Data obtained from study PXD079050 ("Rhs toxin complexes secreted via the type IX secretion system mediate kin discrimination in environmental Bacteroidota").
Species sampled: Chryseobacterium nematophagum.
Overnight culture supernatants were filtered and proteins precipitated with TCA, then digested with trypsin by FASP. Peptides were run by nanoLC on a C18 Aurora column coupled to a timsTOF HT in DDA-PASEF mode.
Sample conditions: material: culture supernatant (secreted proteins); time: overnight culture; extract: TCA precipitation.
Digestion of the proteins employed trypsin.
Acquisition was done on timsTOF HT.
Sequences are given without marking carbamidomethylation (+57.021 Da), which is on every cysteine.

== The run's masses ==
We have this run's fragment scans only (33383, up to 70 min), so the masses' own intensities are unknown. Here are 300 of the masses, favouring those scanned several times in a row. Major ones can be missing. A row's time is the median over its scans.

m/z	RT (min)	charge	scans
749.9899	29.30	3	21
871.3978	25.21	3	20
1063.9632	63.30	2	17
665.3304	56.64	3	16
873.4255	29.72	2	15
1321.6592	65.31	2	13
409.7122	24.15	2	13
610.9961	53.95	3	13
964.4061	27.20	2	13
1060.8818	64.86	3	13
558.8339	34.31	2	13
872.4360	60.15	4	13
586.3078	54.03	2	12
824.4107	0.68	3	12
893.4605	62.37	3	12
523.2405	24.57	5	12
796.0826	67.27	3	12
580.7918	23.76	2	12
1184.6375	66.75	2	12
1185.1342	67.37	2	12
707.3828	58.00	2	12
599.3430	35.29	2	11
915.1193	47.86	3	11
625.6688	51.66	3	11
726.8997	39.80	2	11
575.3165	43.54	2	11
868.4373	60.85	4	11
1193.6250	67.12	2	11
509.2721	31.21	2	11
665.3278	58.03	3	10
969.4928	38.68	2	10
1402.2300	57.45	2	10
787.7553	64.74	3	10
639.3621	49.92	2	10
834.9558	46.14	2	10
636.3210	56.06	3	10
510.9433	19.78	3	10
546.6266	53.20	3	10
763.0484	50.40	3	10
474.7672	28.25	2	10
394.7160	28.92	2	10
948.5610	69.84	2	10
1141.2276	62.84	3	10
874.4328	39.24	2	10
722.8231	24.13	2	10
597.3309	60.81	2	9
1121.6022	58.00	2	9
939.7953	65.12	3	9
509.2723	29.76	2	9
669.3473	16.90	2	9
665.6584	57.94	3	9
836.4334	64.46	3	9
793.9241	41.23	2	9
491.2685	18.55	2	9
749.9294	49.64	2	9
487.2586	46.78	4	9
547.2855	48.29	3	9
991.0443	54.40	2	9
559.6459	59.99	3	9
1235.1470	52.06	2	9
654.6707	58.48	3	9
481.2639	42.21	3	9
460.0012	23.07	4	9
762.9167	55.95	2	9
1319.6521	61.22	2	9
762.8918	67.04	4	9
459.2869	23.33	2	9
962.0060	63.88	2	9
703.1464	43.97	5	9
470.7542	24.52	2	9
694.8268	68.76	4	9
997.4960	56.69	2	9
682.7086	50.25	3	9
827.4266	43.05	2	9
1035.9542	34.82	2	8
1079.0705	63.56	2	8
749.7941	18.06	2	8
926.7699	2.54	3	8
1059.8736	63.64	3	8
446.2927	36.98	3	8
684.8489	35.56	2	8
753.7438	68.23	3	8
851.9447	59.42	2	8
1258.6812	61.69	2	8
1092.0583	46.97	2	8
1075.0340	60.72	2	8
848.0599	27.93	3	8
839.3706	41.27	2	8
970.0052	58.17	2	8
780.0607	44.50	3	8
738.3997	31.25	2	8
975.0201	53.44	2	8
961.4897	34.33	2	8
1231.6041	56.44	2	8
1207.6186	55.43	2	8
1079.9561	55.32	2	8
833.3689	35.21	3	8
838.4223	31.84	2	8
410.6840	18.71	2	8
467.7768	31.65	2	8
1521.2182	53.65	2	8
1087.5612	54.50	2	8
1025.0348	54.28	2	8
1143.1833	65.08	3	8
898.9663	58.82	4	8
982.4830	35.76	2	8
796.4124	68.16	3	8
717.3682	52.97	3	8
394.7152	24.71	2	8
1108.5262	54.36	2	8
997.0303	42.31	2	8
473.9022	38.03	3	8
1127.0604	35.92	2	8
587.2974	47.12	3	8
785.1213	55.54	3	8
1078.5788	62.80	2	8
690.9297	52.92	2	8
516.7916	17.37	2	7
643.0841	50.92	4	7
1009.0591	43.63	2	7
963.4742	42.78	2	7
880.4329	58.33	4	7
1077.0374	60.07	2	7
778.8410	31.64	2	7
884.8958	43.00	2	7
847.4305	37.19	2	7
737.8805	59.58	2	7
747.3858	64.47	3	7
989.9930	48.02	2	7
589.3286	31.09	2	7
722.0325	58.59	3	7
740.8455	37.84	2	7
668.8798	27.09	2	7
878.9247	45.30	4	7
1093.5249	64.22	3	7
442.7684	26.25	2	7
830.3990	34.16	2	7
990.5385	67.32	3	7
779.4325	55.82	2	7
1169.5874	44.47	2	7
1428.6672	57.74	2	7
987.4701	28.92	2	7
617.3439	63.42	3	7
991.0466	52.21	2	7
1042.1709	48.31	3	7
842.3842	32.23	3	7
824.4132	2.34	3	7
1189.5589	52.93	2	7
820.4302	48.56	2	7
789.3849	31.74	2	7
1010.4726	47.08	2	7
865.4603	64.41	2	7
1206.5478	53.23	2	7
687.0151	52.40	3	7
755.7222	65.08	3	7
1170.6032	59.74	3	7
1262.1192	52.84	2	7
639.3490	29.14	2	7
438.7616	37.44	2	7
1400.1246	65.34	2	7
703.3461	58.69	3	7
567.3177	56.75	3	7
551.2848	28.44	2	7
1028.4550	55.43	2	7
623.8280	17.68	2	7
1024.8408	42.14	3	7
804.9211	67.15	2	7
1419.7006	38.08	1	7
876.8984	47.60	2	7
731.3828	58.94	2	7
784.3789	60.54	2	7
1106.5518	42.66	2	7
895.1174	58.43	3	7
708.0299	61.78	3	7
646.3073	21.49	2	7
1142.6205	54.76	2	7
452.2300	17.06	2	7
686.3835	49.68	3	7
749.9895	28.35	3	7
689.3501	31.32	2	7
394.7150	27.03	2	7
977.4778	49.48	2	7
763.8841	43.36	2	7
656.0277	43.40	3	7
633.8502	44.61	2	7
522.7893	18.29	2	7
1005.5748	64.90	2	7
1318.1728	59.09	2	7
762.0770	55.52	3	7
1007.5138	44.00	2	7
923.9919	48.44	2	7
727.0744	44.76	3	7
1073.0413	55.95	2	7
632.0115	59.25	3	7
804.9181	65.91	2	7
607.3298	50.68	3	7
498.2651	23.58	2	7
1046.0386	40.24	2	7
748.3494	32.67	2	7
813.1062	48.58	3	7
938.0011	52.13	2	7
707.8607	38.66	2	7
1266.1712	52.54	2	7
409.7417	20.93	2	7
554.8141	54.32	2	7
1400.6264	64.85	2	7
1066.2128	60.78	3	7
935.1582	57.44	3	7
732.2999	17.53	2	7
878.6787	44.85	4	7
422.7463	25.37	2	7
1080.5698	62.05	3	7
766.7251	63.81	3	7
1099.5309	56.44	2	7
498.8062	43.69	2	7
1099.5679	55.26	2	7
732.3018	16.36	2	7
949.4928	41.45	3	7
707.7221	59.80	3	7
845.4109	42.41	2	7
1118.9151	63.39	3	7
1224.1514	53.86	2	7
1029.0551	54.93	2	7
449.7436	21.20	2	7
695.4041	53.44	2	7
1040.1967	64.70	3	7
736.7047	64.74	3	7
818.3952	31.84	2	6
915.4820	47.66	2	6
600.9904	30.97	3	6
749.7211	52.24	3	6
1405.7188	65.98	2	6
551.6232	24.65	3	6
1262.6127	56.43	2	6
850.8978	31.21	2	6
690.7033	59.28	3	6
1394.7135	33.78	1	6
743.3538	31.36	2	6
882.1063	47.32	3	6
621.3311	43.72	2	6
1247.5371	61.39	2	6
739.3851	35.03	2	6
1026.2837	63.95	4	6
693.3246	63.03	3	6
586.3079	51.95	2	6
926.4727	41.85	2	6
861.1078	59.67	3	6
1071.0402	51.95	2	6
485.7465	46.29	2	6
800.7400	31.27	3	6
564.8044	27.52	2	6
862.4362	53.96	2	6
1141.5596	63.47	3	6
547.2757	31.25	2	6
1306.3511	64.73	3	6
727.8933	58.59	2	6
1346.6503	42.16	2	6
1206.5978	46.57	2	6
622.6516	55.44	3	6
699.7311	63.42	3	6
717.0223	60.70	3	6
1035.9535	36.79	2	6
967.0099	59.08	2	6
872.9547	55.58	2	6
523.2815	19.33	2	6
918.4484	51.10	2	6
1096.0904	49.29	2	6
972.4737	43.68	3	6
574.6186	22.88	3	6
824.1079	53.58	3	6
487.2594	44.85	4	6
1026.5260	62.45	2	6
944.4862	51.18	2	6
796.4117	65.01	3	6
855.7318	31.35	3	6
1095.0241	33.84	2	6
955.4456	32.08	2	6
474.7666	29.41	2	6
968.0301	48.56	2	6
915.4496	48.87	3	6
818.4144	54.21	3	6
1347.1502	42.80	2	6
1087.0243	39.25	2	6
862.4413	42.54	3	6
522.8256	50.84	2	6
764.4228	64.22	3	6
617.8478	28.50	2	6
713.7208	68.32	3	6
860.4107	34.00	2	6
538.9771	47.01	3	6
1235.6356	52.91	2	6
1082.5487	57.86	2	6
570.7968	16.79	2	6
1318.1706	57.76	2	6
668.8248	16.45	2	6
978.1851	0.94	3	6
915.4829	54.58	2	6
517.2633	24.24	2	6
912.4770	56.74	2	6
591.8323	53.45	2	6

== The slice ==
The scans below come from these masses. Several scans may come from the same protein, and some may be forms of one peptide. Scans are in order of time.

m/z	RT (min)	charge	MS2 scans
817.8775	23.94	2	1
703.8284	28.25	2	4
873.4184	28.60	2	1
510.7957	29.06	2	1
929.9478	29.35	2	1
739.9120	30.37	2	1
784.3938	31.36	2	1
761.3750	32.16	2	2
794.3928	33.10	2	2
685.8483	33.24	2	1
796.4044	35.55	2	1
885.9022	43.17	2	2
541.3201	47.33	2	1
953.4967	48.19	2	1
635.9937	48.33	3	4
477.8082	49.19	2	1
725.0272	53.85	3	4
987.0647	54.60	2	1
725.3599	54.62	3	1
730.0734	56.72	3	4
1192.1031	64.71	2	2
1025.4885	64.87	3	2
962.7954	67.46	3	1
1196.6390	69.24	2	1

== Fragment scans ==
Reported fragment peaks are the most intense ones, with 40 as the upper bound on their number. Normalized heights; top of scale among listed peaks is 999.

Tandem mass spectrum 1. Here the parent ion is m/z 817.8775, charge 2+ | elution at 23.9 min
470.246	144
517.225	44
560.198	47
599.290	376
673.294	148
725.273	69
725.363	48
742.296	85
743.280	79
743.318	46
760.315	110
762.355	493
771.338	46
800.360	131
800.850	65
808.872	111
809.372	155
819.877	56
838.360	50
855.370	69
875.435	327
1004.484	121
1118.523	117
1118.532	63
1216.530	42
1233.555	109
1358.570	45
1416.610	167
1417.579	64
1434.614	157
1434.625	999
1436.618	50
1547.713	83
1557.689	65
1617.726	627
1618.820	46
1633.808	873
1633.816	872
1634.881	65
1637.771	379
First choice: SISNDNELYEGTHR (99%)
Protein: Catalase-peroxidase (katG, A0A3M7L902)
Peak assignments: [(470.246, "y4"), (599.290, "y5 +E"), (762.355, "y6 +Y"), (875.435, "y7 +L"), (1004.484, "y8 +E"), (1118.523, "y9 +N"), (1233.555, "y10 +D"), (1434.625, "y12 +SN"), (1547.713, "y13 +I"), (517.225, "b5"), (760.315, "b7 +NE"), (1216.530, "y10-NH3"), (1416.610, "y12-H2O"), (1417.579, "y12-NH3"), (742.296, "b7-H2O"), (743.280, "b7-NH3"), (808.872, "precursor-H2O 2+"), (809.372, "precursor-NH3 2+")]

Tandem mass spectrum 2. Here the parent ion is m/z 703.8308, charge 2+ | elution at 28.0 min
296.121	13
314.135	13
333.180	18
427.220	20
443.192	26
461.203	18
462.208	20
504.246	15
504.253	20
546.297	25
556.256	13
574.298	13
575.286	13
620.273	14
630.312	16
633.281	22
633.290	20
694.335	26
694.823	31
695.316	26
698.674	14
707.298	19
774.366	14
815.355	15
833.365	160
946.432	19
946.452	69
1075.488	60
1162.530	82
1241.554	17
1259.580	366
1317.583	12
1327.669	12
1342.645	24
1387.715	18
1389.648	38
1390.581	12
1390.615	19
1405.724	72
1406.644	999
First choice: no peptide assigned

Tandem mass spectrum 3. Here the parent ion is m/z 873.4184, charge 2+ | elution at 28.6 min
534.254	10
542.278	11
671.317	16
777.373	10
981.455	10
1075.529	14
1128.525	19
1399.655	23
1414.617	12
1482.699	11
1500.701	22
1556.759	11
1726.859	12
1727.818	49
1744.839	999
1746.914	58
First choice: FEVFGYNSINERDR (35%)
Protein: Glycosyltransferase family 1 protein (D1631_17865, A0A3M7TL46), if the peptide is right
Peak assignments: [(671.317, "y5-H2O")]

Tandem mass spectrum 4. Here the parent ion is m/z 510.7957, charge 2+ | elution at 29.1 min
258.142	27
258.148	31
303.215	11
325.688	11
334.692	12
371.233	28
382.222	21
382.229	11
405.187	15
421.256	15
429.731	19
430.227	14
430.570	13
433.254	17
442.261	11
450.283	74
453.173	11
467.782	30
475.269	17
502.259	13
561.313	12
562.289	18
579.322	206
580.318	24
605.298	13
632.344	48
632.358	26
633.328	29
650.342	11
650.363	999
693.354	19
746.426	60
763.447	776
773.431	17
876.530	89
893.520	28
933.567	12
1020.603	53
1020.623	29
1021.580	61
First choice: SGIIAEFKR (99%)
Protein: Indole-3-glycerol phosphate synthase (trpC, A0A3M7LAN8)
Peak assignments: [(303.215, "y2 +KR"), (450.283, "y3 +F"), (579.322, "y4 +E"), (650.363, "y5 +A"), (325.688, "y5 2+"), (763.447, "y6 +I"), (382.229, "y6 2+"), (876.530, "y7 +I"), (933.567, "y8 +G"), (258.142, "b3 +SGI"), (371.233, "b4 +I"), (442.261, "b5 +A"), (433.254, "y3-NH3"), (561.313, "y4-H2O"), (562.289, "y4-NH3"), (632.358, "y5-H2O"), (633.328, "y5-NH3"), (746.426, "y6-NH3")]

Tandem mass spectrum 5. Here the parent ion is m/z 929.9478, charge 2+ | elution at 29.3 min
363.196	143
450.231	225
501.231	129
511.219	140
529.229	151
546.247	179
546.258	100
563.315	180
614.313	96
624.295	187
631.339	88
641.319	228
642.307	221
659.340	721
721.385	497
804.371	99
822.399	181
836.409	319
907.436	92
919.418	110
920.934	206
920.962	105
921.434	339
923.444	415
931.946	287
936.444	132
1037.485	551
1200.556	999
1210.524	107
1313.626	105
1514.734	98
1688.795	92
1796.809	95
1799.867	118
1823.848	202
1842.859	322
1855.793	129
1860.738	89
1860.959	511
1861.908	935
First choice: LGSSSNIYNSDGTLSSTR (99%)
Protein: Fibrobacter succinogenes major paralogous domain-containing protein (D1632_06130, A0A3M7LB12)
Peak assignments: [(363.196, "y3 +STR"), (450.231, "y4 +S"), (563.315, "y5 +L"), (721.385, "y7 +GT"), (836.409, "y8 +D"), (923.444, "y9 +S"), (1037.485, "y10 +N"), (1200.556, "y11 +Y"), (1313.626, "y12 +I"), (1514.734, "y14 +SN"), (1688.795, "y16 +SS"), (546.247, "b6"), (659.340, "b7 +I"), (822.399, "b8 +Y"), (936.444, "b9 +N"), (529.229, "b6-NH3"), (641.319, "b7-H2O"), (642.307, "b7-NH3"), (919.418, "b9-NH3"), (631.339, "a7"), (920.934, "precursor-H2O 2+"), (921.434, "precursor-NH3 2+")]

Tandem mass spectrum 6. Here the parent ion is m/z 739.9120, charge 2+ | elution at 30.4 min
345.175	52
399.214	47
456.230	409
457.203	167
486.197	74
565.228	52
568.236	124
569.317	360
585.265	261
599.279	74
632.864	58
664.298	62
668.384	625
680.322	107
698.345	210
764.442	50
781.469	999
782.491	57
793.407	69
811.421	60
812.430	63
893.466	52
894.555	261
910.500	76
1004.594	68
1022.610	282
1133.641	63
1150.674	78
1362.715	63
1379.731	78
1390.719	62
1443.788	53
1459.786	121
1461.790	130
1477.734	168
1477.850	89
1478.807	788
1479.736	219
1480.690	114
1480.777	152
First choice: VDNQQIIVLGHSR (99%)
Protein: Alpha/beta fold hydrolase (D1632_15105, A0A3M7LBQ2)
Peak assignments: [(399.214, "y3 +HSR"), (456.230, "y4 +G"), (569.317, "y5 +L"), (668.384, "y6 +V"), (781.469, "y7 +I"), (894.555, "y8 +I"), (1022.610, "y9 +Q"), (1150.674, "y10 +Q"), (632.864, "y11 2+ +N"), (1379.731, "y12 +D"), (457.203, "b4"), (585.265, "b5 +Q"), (698.345, "b6 +I"), (811.421, "b7 +I"), (910.500, "b8 +V"), (764.442, "y7-NH3"), (1004.594, "y9-H2O"), (1133.641, "y10-NH3"), (1362.715, "y12-NH3"), (568.236, "b5-NH3"), (793.407, "b7-H2O"), (893.466, "b8-NH3"), (1478.807, "precursor"), (486.197, "internal-DNQQ"), (812.430, "b7 M+1")]

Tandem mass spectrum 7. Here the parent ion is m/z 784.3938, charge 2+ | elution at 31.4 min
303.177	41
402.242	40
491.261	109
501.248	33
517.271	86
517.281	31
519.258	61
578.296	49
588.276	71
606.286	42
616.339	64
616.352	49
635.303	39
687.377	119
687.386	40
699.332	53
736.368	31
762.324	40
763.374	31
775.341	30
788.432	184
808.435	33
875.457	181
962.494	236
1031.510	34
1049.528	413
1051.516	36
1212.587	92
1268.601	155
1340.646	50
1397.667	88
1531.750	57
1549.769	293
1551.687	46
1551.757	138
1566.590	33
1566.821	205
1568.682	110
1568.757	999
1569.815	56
First choice: GLGAGYSSSTAVDNIR (99%)
Protein: Fibrobacter succinogenes major paralogous domain-containing protein (D1632_06130, A0A3M7LB12)
Peak assignments: [(402.242, "y3 +NIR"), (517.271, "y4 +D"), (616.339, "y5 +V"), (687.377, "y6 +A"), (788.432, "y7 +T"), (875.457, "y8 +S"), (962.494, "y9 +S"), (1049.528, "y10 +S"), (1212.587, "y11 +Y"), (635.303, "y12 2+ +G"), (1340.646, "y13 +A"), (1397.667, "y14 +G"), (699.332, "y14 2+"), (519.258, "b6"), (606.286, "b7 +S"), (1051.516, "b12"), (1031.510, "y10-H2O"), (501.248, "b6-H2O"), (588.276, "b7-H2O"), (491.261, "a6"), (578.296, "a7")]

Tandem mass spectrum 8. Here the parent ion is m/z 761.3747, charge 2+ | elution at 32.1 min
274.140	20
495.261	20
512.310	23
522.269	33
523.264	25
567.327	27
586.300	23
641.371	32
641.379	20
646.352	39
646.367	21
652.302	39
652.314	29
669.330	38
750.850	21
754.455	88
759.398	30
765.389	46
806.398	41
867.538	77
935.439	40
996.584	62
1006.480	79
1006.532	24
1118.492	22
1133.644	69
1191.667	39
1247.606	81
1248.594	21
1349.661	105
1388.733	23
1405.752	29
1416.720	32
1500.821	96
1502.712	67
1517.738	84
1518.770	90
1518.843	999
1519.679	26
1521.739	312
First choice: TATLEAEHFNFNK (90%)
Protein: DUF6438 domain-containing protein (D1631_14720, A0A3M7THV2)
Peak assignments: [(522.269, "y4"), (669.330, "y5 +F"), (806.398, "y6 +H"), (935.439, "y7 +E"), (1006.480, "y8 +A"), (1248.594, "y10 +LE"), (1349.661, "y11 +T"), (274.140, "b3 +TAT"), (652.314, "y5-NH3"), (1118.492, "y9-NH3"), (1521.739, "precursor")]

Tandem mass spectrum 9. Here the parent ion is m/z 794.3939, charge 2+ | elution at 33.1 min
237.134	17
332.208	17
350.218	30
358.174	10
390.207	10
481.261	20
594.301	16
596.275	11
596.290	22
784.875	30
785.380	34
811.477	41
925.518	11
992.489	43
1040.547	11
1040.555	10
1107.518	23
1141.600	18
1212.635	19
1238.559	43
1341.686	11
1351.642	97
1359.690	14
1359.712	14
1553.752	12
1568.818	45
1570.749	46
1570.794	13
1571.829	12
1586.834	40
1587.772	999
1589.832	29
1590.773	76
First choice: HVIMDGNNLGFTGGR (90%)
Protein: Fibrobacter succinogenes major paralogous domain-containing protein (D1632_06130, A0A3M7LB12)
Peak assignments: [(390.207, "y4"), (594.301, "y6 +GF"), (992.489, "y10"), (1107.518, "y11 +D"), (1238.559, "y12 +M"), (1351.642, "y13 +I"), (237.134, "b2 +HV"), (350.218, "b3 +I"), (481.261, "b4 +M"), (596.290, "b5 +D"), (332.208, "b3-H2O"), (785.380, "precursor-H2O 2+"), (1587.772, "precursor")]
Further peaks fit a co-eluting peptide: QVFATDNPNQVVVR, 2+, precursor 793.92. Ions: y7 811.477, y8 925.518, y9 1040.547, y10 1141.600, y11 1212.635

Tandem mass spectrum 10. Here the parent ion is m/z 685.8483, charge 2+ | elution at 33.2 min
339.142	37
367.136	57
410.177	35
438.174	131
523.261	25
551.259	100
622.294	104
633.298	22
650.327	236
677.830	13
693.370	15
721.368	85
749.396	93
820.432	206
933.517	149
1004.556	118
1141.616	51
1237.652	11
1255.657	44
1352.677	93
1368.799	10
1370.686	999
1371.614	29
First choice: DGGHAIAVPFSSGR (99%)
Protein: Catalase-peroxidase (katG, A0A3M7L902)
Peak assignments: [(650.327, "y6"), (749.396, "y7 +V"), (820.432, "y8 +A"), (933.517, "y9 +I"), (1004.556, "y10 +A"), (1141.616, "y11 +H"), (1255.657, "y13 +GG"), (367.136, "b4"), (438.174, "b5 +A"), (551.259, "b6 +I"), (622.294, "b7 +A"), (721.368, "b8 +V"), (633.298, "y6-NH3"), (1237.652, "y13-H2O"), (339.142, "a4"), (410.177, "a5"), (523.261, "a6"), (693.370, "a8"), (1370.686, "precursor")]

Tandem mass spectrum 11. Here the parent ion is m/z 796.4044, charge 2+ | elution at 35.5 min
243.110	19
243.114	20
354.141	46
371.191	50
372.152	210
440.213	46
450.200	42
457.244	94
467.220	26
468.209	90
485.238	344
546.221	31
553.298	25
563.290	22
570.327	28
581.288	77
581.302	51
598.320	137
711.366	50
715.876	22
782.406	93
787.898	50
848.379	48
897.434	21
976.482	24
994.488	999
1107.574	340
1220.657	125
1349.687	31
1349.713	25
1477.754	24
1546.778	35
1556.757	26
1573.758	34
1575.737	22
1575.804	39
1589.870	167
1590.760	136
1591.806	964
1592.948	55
First choice: NGAEIIPDAFDSSKK (99%)
Protein: Catalase-peroxidase (katG, A0A3M7L902)
Peak assignments: [(711.366, "y6"), (782.406, "y7 +A"), (897.434, "y8 +D"), (994.488, "y9 +P"), (1107.574, "y10 +I"), (1220.657, "y11 +I"), (1349.687, "y12 +E"), (1477.754, "y14 +GA"), (243.110, "b3 +NGA"), (372.152, "b4 +E"), (485.238, "b5 +I"), (598.320, "b6 +I"), (440.213, "y8-H2O 2+"), (976.482, "y9-H2O"), (354.141, "b4-H2O"), (467.220, "b5-H2O"), (468.209, "b5-NH3"), (581.288, "b6-NH3"), (457.244, "a5"), (570.327, "a6"), (787.898, "precursor-NH3 2+"), (1591.806, "precursor"), (371.191, "internal-GAEI"), (546.221, "internal-PDAFD")]

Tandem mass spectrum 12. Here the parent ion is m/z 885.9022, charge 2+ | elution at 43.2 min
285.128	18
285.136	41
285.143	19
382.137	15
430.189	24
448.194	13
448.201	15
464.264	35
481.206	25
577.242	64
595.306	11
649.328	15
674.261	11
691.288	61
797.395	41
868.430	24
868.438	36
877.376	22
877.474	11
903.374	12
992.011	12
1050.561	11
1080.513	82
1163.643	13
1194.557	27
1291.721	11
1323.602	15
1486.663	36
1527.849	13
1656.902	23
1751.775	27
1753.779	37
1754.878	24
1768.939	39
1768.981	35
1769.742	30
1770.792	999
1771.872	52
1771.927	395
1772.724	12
First choice: HFYENPDAFADAFAR (99%)
Protein: Catalase-peroxidase (katG, A0A3M7L902)
Peak assignments: [(464.264, "y4"), (797.395, "y7 +FAD"), (868.430, "y8 +A"), (1080.513, "y10 +PD"), (1194.557, "y11 +N"), (1323.602, "y12 +E"), (1486.663, "y13 +Y"), (285.136, "b2 +HF"), (448.201, "b3 +Y"), (577.242, "b4 +E"), (691.288, "b5 +N"), (903.374, "b7 +PD"), (430.189, "b3-H2O"), (674.261, "b5-NH3"), (1770.792, "precursor")]

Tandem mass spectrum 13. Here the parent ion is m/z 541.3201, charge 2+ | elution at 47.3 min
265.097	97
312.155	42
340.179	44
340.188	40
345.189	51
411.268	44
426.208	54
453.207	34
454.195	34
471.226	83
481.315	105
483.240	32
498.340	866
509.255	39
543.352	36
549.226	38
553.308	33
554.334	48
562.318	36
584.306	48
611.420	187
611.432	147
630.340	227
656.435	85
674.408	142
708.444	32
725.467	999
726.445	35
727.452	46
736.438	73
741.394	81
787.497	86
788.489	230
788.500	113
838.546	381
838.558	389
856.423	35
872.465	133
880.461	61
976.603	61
First choice: DQINIPILR (99%)
Protein: Indole-3-glycerol phosphate synthase (trpC, A0A3M7LAN8)
Peak assignments: [(498.340, "y4"), (611.420, "y5 +I"), (725.467, "y6 +N"), (838.546, "y7 +I"), (471.226, "b4"), (584.306, "b5 +I"), (481.315, "y4-NH3"), (708.444, "y6-NH3"), (411.268, "y7-NH3 2+"), (453.207, "b4-H2O"), (454.195, "b4-NH3")]

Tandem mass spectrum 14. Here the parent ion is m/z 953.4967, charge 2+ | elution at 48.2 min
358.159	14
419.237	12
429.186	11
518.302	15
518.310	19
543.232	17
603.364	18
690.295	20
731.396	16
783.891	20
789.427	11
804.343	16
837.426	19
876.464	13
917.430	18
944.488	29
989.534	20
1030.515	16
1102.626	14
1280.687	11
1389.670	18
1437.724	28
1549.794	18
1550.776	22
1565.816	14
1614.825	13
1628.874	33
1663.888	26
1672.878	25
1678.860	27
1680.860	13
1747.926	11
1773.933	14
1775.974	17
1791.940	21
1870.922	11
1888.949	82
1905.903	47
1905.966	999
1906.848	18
First choice: AYGHNFNLLSGEIFPAR (90%)
Protein: Fibrobacter succinogenes major paralogous domain-containing protein (D1632_06130, A0A3M7LB12)
Peak assignments: [(603.364, "y5"), (789.427, "y7 +GE"), (876.464, "y8 +S"), (989.534, "y9 +L"), (1102.626, "y10 +L"), (1614.825, "y14"), (429.186, "b4"), (543.232, "b5 +N"), (690.295, "b6 +F"), (804.343, "b7 +N"), (917.430, "b8 +L"), (1030.515, "b9 +L"), (944.488, "precursor-H2O 2+"), (1905.966, "precursor")]

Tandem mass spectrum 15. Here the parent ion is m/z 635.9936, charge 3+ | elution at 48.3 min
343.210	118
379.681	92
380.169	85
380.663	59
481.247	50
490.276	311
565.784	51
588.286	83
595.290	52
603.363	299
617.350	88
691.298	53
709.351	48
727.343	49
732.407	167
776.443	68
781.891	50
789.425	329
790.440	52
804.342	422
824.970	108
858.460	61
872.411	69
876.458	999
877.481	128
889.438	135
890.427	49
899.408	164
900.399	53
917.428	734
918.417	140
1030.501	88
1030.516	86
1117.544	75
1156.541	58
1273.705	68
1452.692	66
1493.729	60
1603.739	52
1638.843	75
The same neutral mass as scan 14, at another charge and at about the same time. Shared peaks include that scan's b7, b8, b9, y5, y7 and y8.
First choice: AYGHNFNLLSGEIFPAR (99%)
Protein: Fibrobacter succinogenes major paralogous domain-containing protein (D1632_06130, A0A3M7LB12)
Peak assignments: [(343.210, "y3 +PAR"), (490.276, "y4 +F"), (603.363, "y5 +I"), (732.407, "y6 +E"), (789.425, "y7 +G"), (876.458, "y8 +S"), (804.342, "b7"), (917.428, "b8 +L"), (1030.516, "b9 +L"), (1117.544, "b10 +S"), (899.408, "b8-H2O"), (900.399, "b8-NH3"), (1156.541, "b11-H2O"), (889.438, "a8")]

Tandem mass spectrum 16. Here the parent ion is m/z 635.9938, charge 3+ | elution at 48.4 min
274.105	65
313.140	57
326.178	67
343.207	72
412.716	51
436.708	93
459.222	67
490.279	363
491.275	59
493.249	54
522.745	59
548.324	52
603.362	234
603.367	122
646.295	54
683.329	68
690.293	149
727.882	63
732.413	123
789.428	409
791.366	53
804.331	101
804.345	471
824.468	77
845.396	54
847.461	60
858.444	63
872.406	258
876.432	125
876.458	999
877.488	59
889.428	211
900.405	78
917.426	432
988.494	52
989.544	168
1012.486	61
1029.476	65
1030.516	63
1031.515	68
The same precursor as scan 15 and at about the same time. The peaks in common include that scan's b8, b9, y3, y4, y5, y6, y7 and y8.
First choice: AYGHNFNLLSGEIFPAR (99%)
Protein: Fibrobacter succinogenes major paralogous domain-containing protein (D1632_06130, A0A3M7LB12)
Peak assignments: [(343.207, "y3 +PAR"), (490.279, "y4 +F"), (603.362, "y5 +I"), (732.413, "y6 +E"), (789.428, "y7 +G"), (876.458, "y8 +S"), (989.544, "y9 +L"), (690.293, "b6"), (804.345, "b7 +N"), (917.426, "b8 +L"), (459.222, "b8 2+"), (1030.516, "b9 +L"), (326.178, "y3-NH3"), (858.444, "y8-H2O"), (900.405, "b8-NH3"), (889.428, "a8"), (274.105, "internal-SGE"), (1031.515, "b9 M+1")]

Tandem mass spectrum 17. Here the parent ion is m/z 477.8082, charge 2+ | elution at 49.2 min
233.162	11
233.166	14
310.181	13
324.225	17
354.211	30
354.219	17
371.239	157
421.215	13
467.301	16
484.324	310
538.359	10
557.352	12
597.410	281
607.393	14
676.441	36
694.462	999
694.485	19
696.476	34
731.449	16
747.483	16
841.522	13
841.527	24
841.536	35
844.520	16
First choice: IFPILPVR (99%)
Protein: Lon protease (lon, A0A3M7LEK1)
Peak assignments: [(371.239, "y3 +PVR"), (484.324, "y4 +L"), (597.410, "y5 +I"), (694.462, "y6 +P"), (841.527, "y7 +F"), (354.211, "y3-NH3"), (467.301, "y4-NH3"), (233.166, "a2"), (324.225, "internal-PIL")]

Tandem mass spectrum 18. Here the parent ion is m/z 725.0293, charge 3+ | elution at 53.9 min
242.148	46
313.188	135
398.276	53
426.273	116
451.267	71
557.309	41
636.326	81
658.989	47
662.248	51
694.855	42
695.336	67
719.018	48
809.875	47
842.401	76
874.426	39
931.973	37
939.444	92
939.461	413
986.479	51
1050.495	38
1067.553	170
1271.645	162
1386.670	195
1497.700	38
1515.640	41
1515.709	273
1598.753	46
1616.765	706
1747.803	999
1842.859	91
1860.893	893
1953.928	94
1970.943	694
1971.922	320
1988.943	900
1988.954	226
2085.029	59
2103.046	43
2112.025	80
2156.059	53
First choice: AIQLMTEDGFKPFEDYIR (99%)
Protein: Iron-sulfur cluster assembly accessory protein (D1631_02690, A0A3M7LFD5)
Peak assignments: [(451.267, "y3 +YIR"), (695.336, "y5 +ED"), (842.401, "y6 +F"), (939.461, "y7 +P"), (1067.553, "y8 +K"), (1271.645, "y10 +GF"), (636.326, "y10 2+"), (1386.670, "y11 +D"), (1515.709, "y12 +E"), (1616.765, "y13 +T"), (1747.803, "y14 +M"), (1860.893, "y15 +L"), (1988.943, "y16 +Q"), (313.188, "b3 +AIQ"), (426.273, "b4 +L"), (557.309, "b5 +M"), (1497.700, "y12-H2O"), (1598.753, "y13-H2O"), (1842.859, "y15-H2O"), (1970.943, "y16-H2O"), (1971.922, "y16-NH3"), (398.276, "a4"), (719.018, "precursor-H2O 3+"), (242.148, "internal-IQ")]

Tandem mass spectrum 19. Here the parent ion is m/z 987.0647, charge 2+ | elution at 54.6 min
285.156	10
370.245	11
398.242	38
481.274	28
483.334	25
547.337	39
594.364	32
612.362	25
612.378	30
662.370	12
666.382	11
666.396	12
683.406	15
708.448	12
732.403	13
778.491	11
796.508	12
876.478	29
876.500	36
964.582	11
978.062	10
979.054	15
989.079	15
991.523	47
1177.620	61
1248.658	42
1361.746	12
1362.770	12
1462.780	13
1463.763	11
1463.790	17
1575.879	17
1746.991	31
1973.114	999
First choice: INGLITLASVDTLDRFPK (99%)
Protein: Alpha/beta fold hydrolase (D1632_15105, A0A3M7LBQ2)
Peak assignments: [(547.337, "y4"), (662.370, "y5 +D"), (876.500, "y7 +TL"), (991.523, "y8 +D"), (1177.620, "y10 +SV"), (1248.658, "y11 +A"), (1361.746, "y12 +L"), (1462.780, "y13 +T"), (1575.879, "y14 +I"), (285.156, "b3 +ING"), (398.242, "b4 +L"), (612.378, "b6 +IT"), (796.508, "b8 +LA"), (594.364, "b6-H2O"), (778.491, "b8-H2O"), (964.582, "b10-H2O"), (370.245, "a4"), (978.062, "precursor-H2O 2+"), (1973.114, "precursor"), (1463.790, "y13 M+1")]

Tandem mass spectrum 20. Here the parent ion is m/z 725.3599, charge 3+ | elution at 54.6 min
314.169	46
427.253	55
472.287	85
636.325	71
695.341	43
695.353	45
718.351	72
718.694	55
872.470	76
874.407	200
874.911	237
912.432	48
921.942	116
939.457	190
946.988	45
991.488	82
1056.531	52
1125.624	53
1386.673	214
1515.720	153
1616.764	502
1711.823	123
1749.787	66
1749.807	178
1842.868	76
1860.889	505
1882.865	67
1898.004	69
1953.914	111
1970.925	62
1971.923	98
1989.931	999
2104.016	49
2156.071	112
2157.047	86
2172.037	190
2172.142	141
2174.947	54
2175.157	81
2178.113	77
Relative to scan 18, this peptide measures about 0.99 Da heavier. Shared peaks include that scan's y5, y7, y10 2+, y11, y12, y13 and y15. Shifted by that mass: that scan's y16 to 1989.931.
First choice: AIQ(+0.98)LMTEDGFKPFEDYIR (85%) or AIQLMTEDGFKPFEDYIR at M+1 (10%)
A deamidated peptide is hard to tell from a heavier isotope of the unmodified one.
Protein: Iron-sulfur cluster assembly accessory protein (D1631_02690, A0A3M7LFD5)
Peak assignments for the leading candidate: [(695.341, "y5"), (939.457, "y7 +PF"), (636.325, "y10 2+ +GFK"), (1386.673, "y11 +D"), (1515.720, "y12 +E"), (1616.764, "y13 +T"), (874.407, "y14 2+ +M"), (1860.889, "y15 +L"), (1989.931, "y16 +Q(+0.98)"), (314.169, "b3 +AIQ(+0.98)"), (427.253, "b4 +L"), (1842.868, "y15-H2O"), (921.942, "y15-H2O 2+"), (1971.923, "y16-H2O"), (874.911, "y14 2+ M+1")]

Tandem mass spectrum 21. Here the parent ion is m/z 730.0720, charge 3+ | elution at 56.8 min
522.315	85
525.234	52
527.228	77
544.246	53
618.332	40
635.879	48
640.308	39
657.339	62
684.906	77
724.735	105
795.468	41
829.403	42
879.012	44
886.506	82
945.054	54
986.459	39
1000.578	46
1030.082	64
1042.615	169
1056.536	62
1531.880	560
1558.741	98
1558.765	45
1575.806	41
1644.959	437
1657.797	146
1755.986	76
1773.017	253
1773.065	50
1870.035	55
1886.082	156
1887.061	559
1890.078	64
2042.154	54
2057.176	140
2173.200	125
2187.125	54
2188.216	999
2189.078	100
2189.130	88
First choice: MGINQIYVNLPVKDILETK (90%)
Protein: Glyoxalase/bleomycin resistance/extradiol dioxygenase family protein (D1631_12465, A0A3M7TJ50)
Peak assignments: [(1042.615, "y9"), (684.906, "y12 2+ +VNL"), (1531.880, "y13 +Y"), (1644.959, "y14 +I"), (1773.017, "y15 +Q"), (1887.061, "y16 +N"), (1000.578, "y17 2+ +I"), (2057.176, "y18 +G"), (657.339, "b6"), (1755.986, "y15-NH3"), (1870.035, "y16-NH3"), (527.228, "b5-NH3"), (640.308, "b6-NH3"), (2188.216, "precursor")]

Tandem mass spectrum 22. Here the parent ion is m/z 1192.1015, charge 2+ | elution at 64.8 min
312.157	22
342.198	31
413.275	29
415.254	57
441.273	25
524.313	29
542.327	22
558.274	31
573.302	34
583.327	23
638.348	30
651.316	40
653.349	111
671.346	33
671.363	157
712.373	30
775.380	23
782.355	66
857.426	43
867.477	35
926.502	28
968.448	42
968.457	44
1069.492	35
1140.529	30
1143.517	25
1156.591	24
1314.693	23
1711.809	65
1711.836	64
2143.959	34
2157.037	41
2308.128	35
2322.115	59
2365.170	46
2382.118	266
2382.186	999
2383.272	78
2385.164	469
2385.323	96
First choice: LIDVTEPVTQFATSVMNFNEK (99%)
Protein: DUF72 domain-containing protein (D1631_06765, A0A3M7TG87)
Peak assignments: [(651.316, "y5"), (782.355, "y6 +M"), (968.448, "y8 +SV"), (1069.492, "y9 +T"), (1140.529, "y10 +A"), (2157.037, "y19"), (342.198, "b3 +LID"), (441.273, "b4 +V"), (542.327, "b5 +T"), (671.363, "b6 +E"), (867.477, "b8 +PV"), (1314.693, "b12"), (524.313, "b5-H2O"), (653.349, "b6-H2O"), (413.275, "a4"), (573.302, "internal-PVTQF")]

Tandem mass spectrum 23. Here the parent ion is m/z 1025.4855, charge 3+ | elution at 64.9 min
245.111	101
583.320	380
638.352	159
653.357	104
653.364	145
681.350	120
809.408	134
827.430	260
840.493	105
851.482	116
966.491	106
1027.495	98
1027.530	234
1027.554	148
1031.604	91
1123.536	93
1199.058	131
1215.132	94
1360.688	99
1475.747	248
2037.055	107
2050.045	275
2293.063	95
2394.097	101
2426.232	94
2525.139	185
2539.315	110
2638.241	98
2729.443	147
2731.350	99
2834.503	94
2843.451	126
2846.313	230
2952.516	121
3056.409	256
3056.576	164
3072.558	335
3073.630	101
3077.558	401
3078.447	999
First choice: DLHALMTDSQDWWPADFGHYGPLFVR (90%)
Protein: Catalase-peroxidase (katG, A0A3M7L902)
Peak assignments: [(851.482, "y7"), (1475.747, "y13"), (2293.063, "y19"), (2394.097, "y20 +T"), (2525.139, "y21 +M"), (2638.241, "y22 +L"), (2846.313, "y24 +HA"), (681.350, "b6"), (1360.688, "y12-H2O")]

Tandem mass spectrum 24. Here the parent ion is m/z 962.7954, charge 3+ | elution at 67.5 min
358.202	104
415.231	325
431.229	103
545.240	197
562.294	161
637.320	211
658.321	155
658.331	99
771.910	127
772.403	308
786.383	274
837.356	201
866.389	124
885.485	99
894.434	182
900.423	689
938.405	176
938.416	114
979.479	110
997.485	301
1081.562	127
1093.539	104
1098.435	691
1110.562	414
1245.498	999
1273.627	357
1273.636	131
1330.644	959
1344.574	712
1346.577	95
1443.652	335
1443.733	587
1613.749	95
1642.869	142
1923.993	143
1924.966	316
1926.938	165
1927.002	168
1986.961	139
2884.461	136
First choice: VQMDAIQNPLYGLVVFCTDCFGPNK (99%)
Protein: Fibrobacter succinogenes major paralogous domain-containing protein (D1632_06130, A0A3M7LB12)
Peak assignments: [(415.231, "y4"), (562.294, "y5 +F"), (837.356, "y7 +DC"), (938.405, "y8 +T"), (1098.435, "y9 +C"), (1245.498, "y10 +F"), (1344.574, "y11 +V"), (1443.652, "y12 +V"), (1613.749, "y14 +GL"), (1986.961, "y17 +PLY"), (545.240, "b5"), (658.321, "b6 +I"), (786.383, "b7 +Q"), (900.423, "b8 +N"), (997.485, "b9 +P"), (1110.562, "b10 +L"), (1273.627, "b11 +Y"), (1330.644, "b12 +G"), (1443.733, "b13 +L"), (979.479, "b9-H2O"), (1093.539, "b10-NH3"), (431.229, "internal-PLYG")]

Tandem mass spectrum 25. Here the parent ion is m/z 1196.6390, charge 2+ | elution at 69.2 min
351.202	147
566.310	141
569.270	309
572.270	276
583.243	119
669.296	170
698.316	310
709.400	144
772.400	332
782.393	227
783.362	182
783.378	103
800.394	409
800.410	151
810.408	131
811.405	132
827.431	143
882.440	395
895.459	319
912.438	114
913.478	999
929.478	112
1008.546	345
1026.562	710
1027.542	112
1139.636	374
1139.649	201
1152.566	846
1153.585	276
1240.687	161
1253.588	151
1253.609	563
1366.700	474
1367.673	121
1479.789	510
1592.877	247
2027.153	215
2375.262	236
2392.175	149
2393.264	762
First choice: NISWADLLILTGNVALESMGFK (90%)
Protein: Catalase-peroxidase (katG, A0A3M7L902)
Peak assignments: [(351.202, "y3 +GFK"), (569.270, "y5 +SM"), (698.316, "y6 +E"), (811.405, "y7 +L"), (882.440, "y8 +A"), (1152.566, "y11 +GNV"), (1253.609, "y12 +T"), (1366.700, "y13 +L"), (1479.789, "y14 +I"), (1592.877, "y15 +L"), (800.394, "b7"), (913.478, "b8 +L"), (1026.562, "b9 +I"), (1139.649, "b10 +L"), (1240.687, "b11 +T"), (669.296, "b6-H2O"), (782.393, "b7-H2O"), (783.362, "b7-NH3"), (895.459, "b8-H2O"), (1008.546, "b9-H2O"), (772.400, "a7")]

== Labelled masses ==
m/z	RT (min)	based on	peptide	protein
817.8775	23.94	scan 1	SISNDNELYEGTHR	katG
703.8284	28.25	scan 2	unlabelled	-
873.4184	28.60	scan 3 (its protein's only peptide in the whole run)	FEVFGYNSINERDR (only a guess)	Glycosyltransferase family 1 protein (A0A3M7TL46), if the peptide is right (rests on one peptide)
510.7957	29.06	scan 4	SGIIAEFKR	trpC
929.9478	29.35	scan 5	LGSSSNIYNSDGTLSSTR	Fibrobacter succinogenes major paralogous domain-containing protein (A0A3M7LB12)
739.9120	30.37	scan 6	VDNQQIIVLGHSR	Alpha/beta fold hydrolase (A0A3M7LBQ2)
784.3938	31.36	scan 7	GLGAGYSSSTAVDNIR	Fibrobacter succinogenes major paralogous domain-containing protein (A0A3M7LB12)
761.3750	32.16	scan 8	TATLEAEHFNFNK	DUF6438 domain-containing protein (A0A3M7THV2)
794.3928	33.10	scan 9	HVIMDGNNLGFTGGR	Fibrobacter succinogenes major paralogous domain-containing protein (A0A3M7LB12)
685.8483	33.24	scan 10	DGGHAIAVPFSSGR	katG
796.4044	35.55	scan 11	NGAEIIPDAFDSSKK	katG
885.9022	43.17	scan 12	HFYENPDAFADAFAR	katG
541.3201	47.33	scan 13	DQINIPILR	trpC
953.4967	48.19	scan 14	AYGHNFNLLSGEIFPAR	Fibrobacter succinogenes major paralogous domain-containing protein (A0A3M7LB12)
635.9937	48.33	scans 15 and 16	AYGHNFNLLSGEIFPAR	Fibrobacter succinogenes major paralogous domain-containing protein (A0A3M7LB12)
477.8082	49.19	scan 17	IFPILPVR	lon
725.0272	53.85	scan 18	AIQLMTEDGFKPFEDYIR	Iron-sulfur cluster assembly accessory protein (A0A3M7LFD5)
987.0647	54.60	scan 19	INGLITLASVDTLDRFPK	Alpha/beta fold hydrolase (A0A3M7LBQ2)
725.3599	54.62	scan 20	AIQ(+0.98)LMTEDGFKPFEDYIR	Iron-sulfur cluster assembly accessory protein (A0A3M7LFD5)
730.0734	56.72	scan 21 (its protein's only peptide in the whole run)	MGINQIYVNLPVKDILETK	Glyoxalase/bleomycin resistance/extradiol dioxygenase family protein (A0A3M7TJ50) (rests on one peptide)
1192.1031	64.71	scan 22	LIDVTEPVTQFATSVMNFNEK	DUF72 domain-containing protein (A0A3M7TG87)
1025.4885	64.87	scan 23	DLHALMTDSQDWWPADFGHYGPLFVR	katG
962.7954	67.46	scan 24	VQMDAIQNPLYGLVVFCTDCFGPNK	Fibrobacter succinogenes major paralogous domain-containing protein (A0A3M7LB12)
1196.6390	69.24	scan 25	NISWADLLILTGNVALESMGFK	katG

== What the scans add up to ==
- Scans 1, 10, 11, 12, 23 and 25: 6 peptides of Catalase-peroxidase (katG, A0A3M7L902). These scans cover residues 74-99, 153-174, 377-391, 415-429, 576-589 and 688-701 of its 759 residues.
- Scans 4 and 13: 2 peptides of Indole-3-glycerol phosphate synthase (trpC, A0A3M7LAN8). These scans cover residues 48-56 and 106-114 of its 259 residues.
- Scans 5, 7, 9, 14, 15, 16 and 24: 5 peptides of Fibrobacter succinogenes major paralogous domain-containing protein (D1632_06130, A0A3M7LB12). These scans cover residues 110-142, 173-197 and 585-617 of its 632 residues.
- Scans 6 and 19: 2 peptides of Alpha/beta fold hydrolase (D1632_15105, A0A3M7LBQ2). These scans cover residues 113-125 and 140-157 of its 282 residues.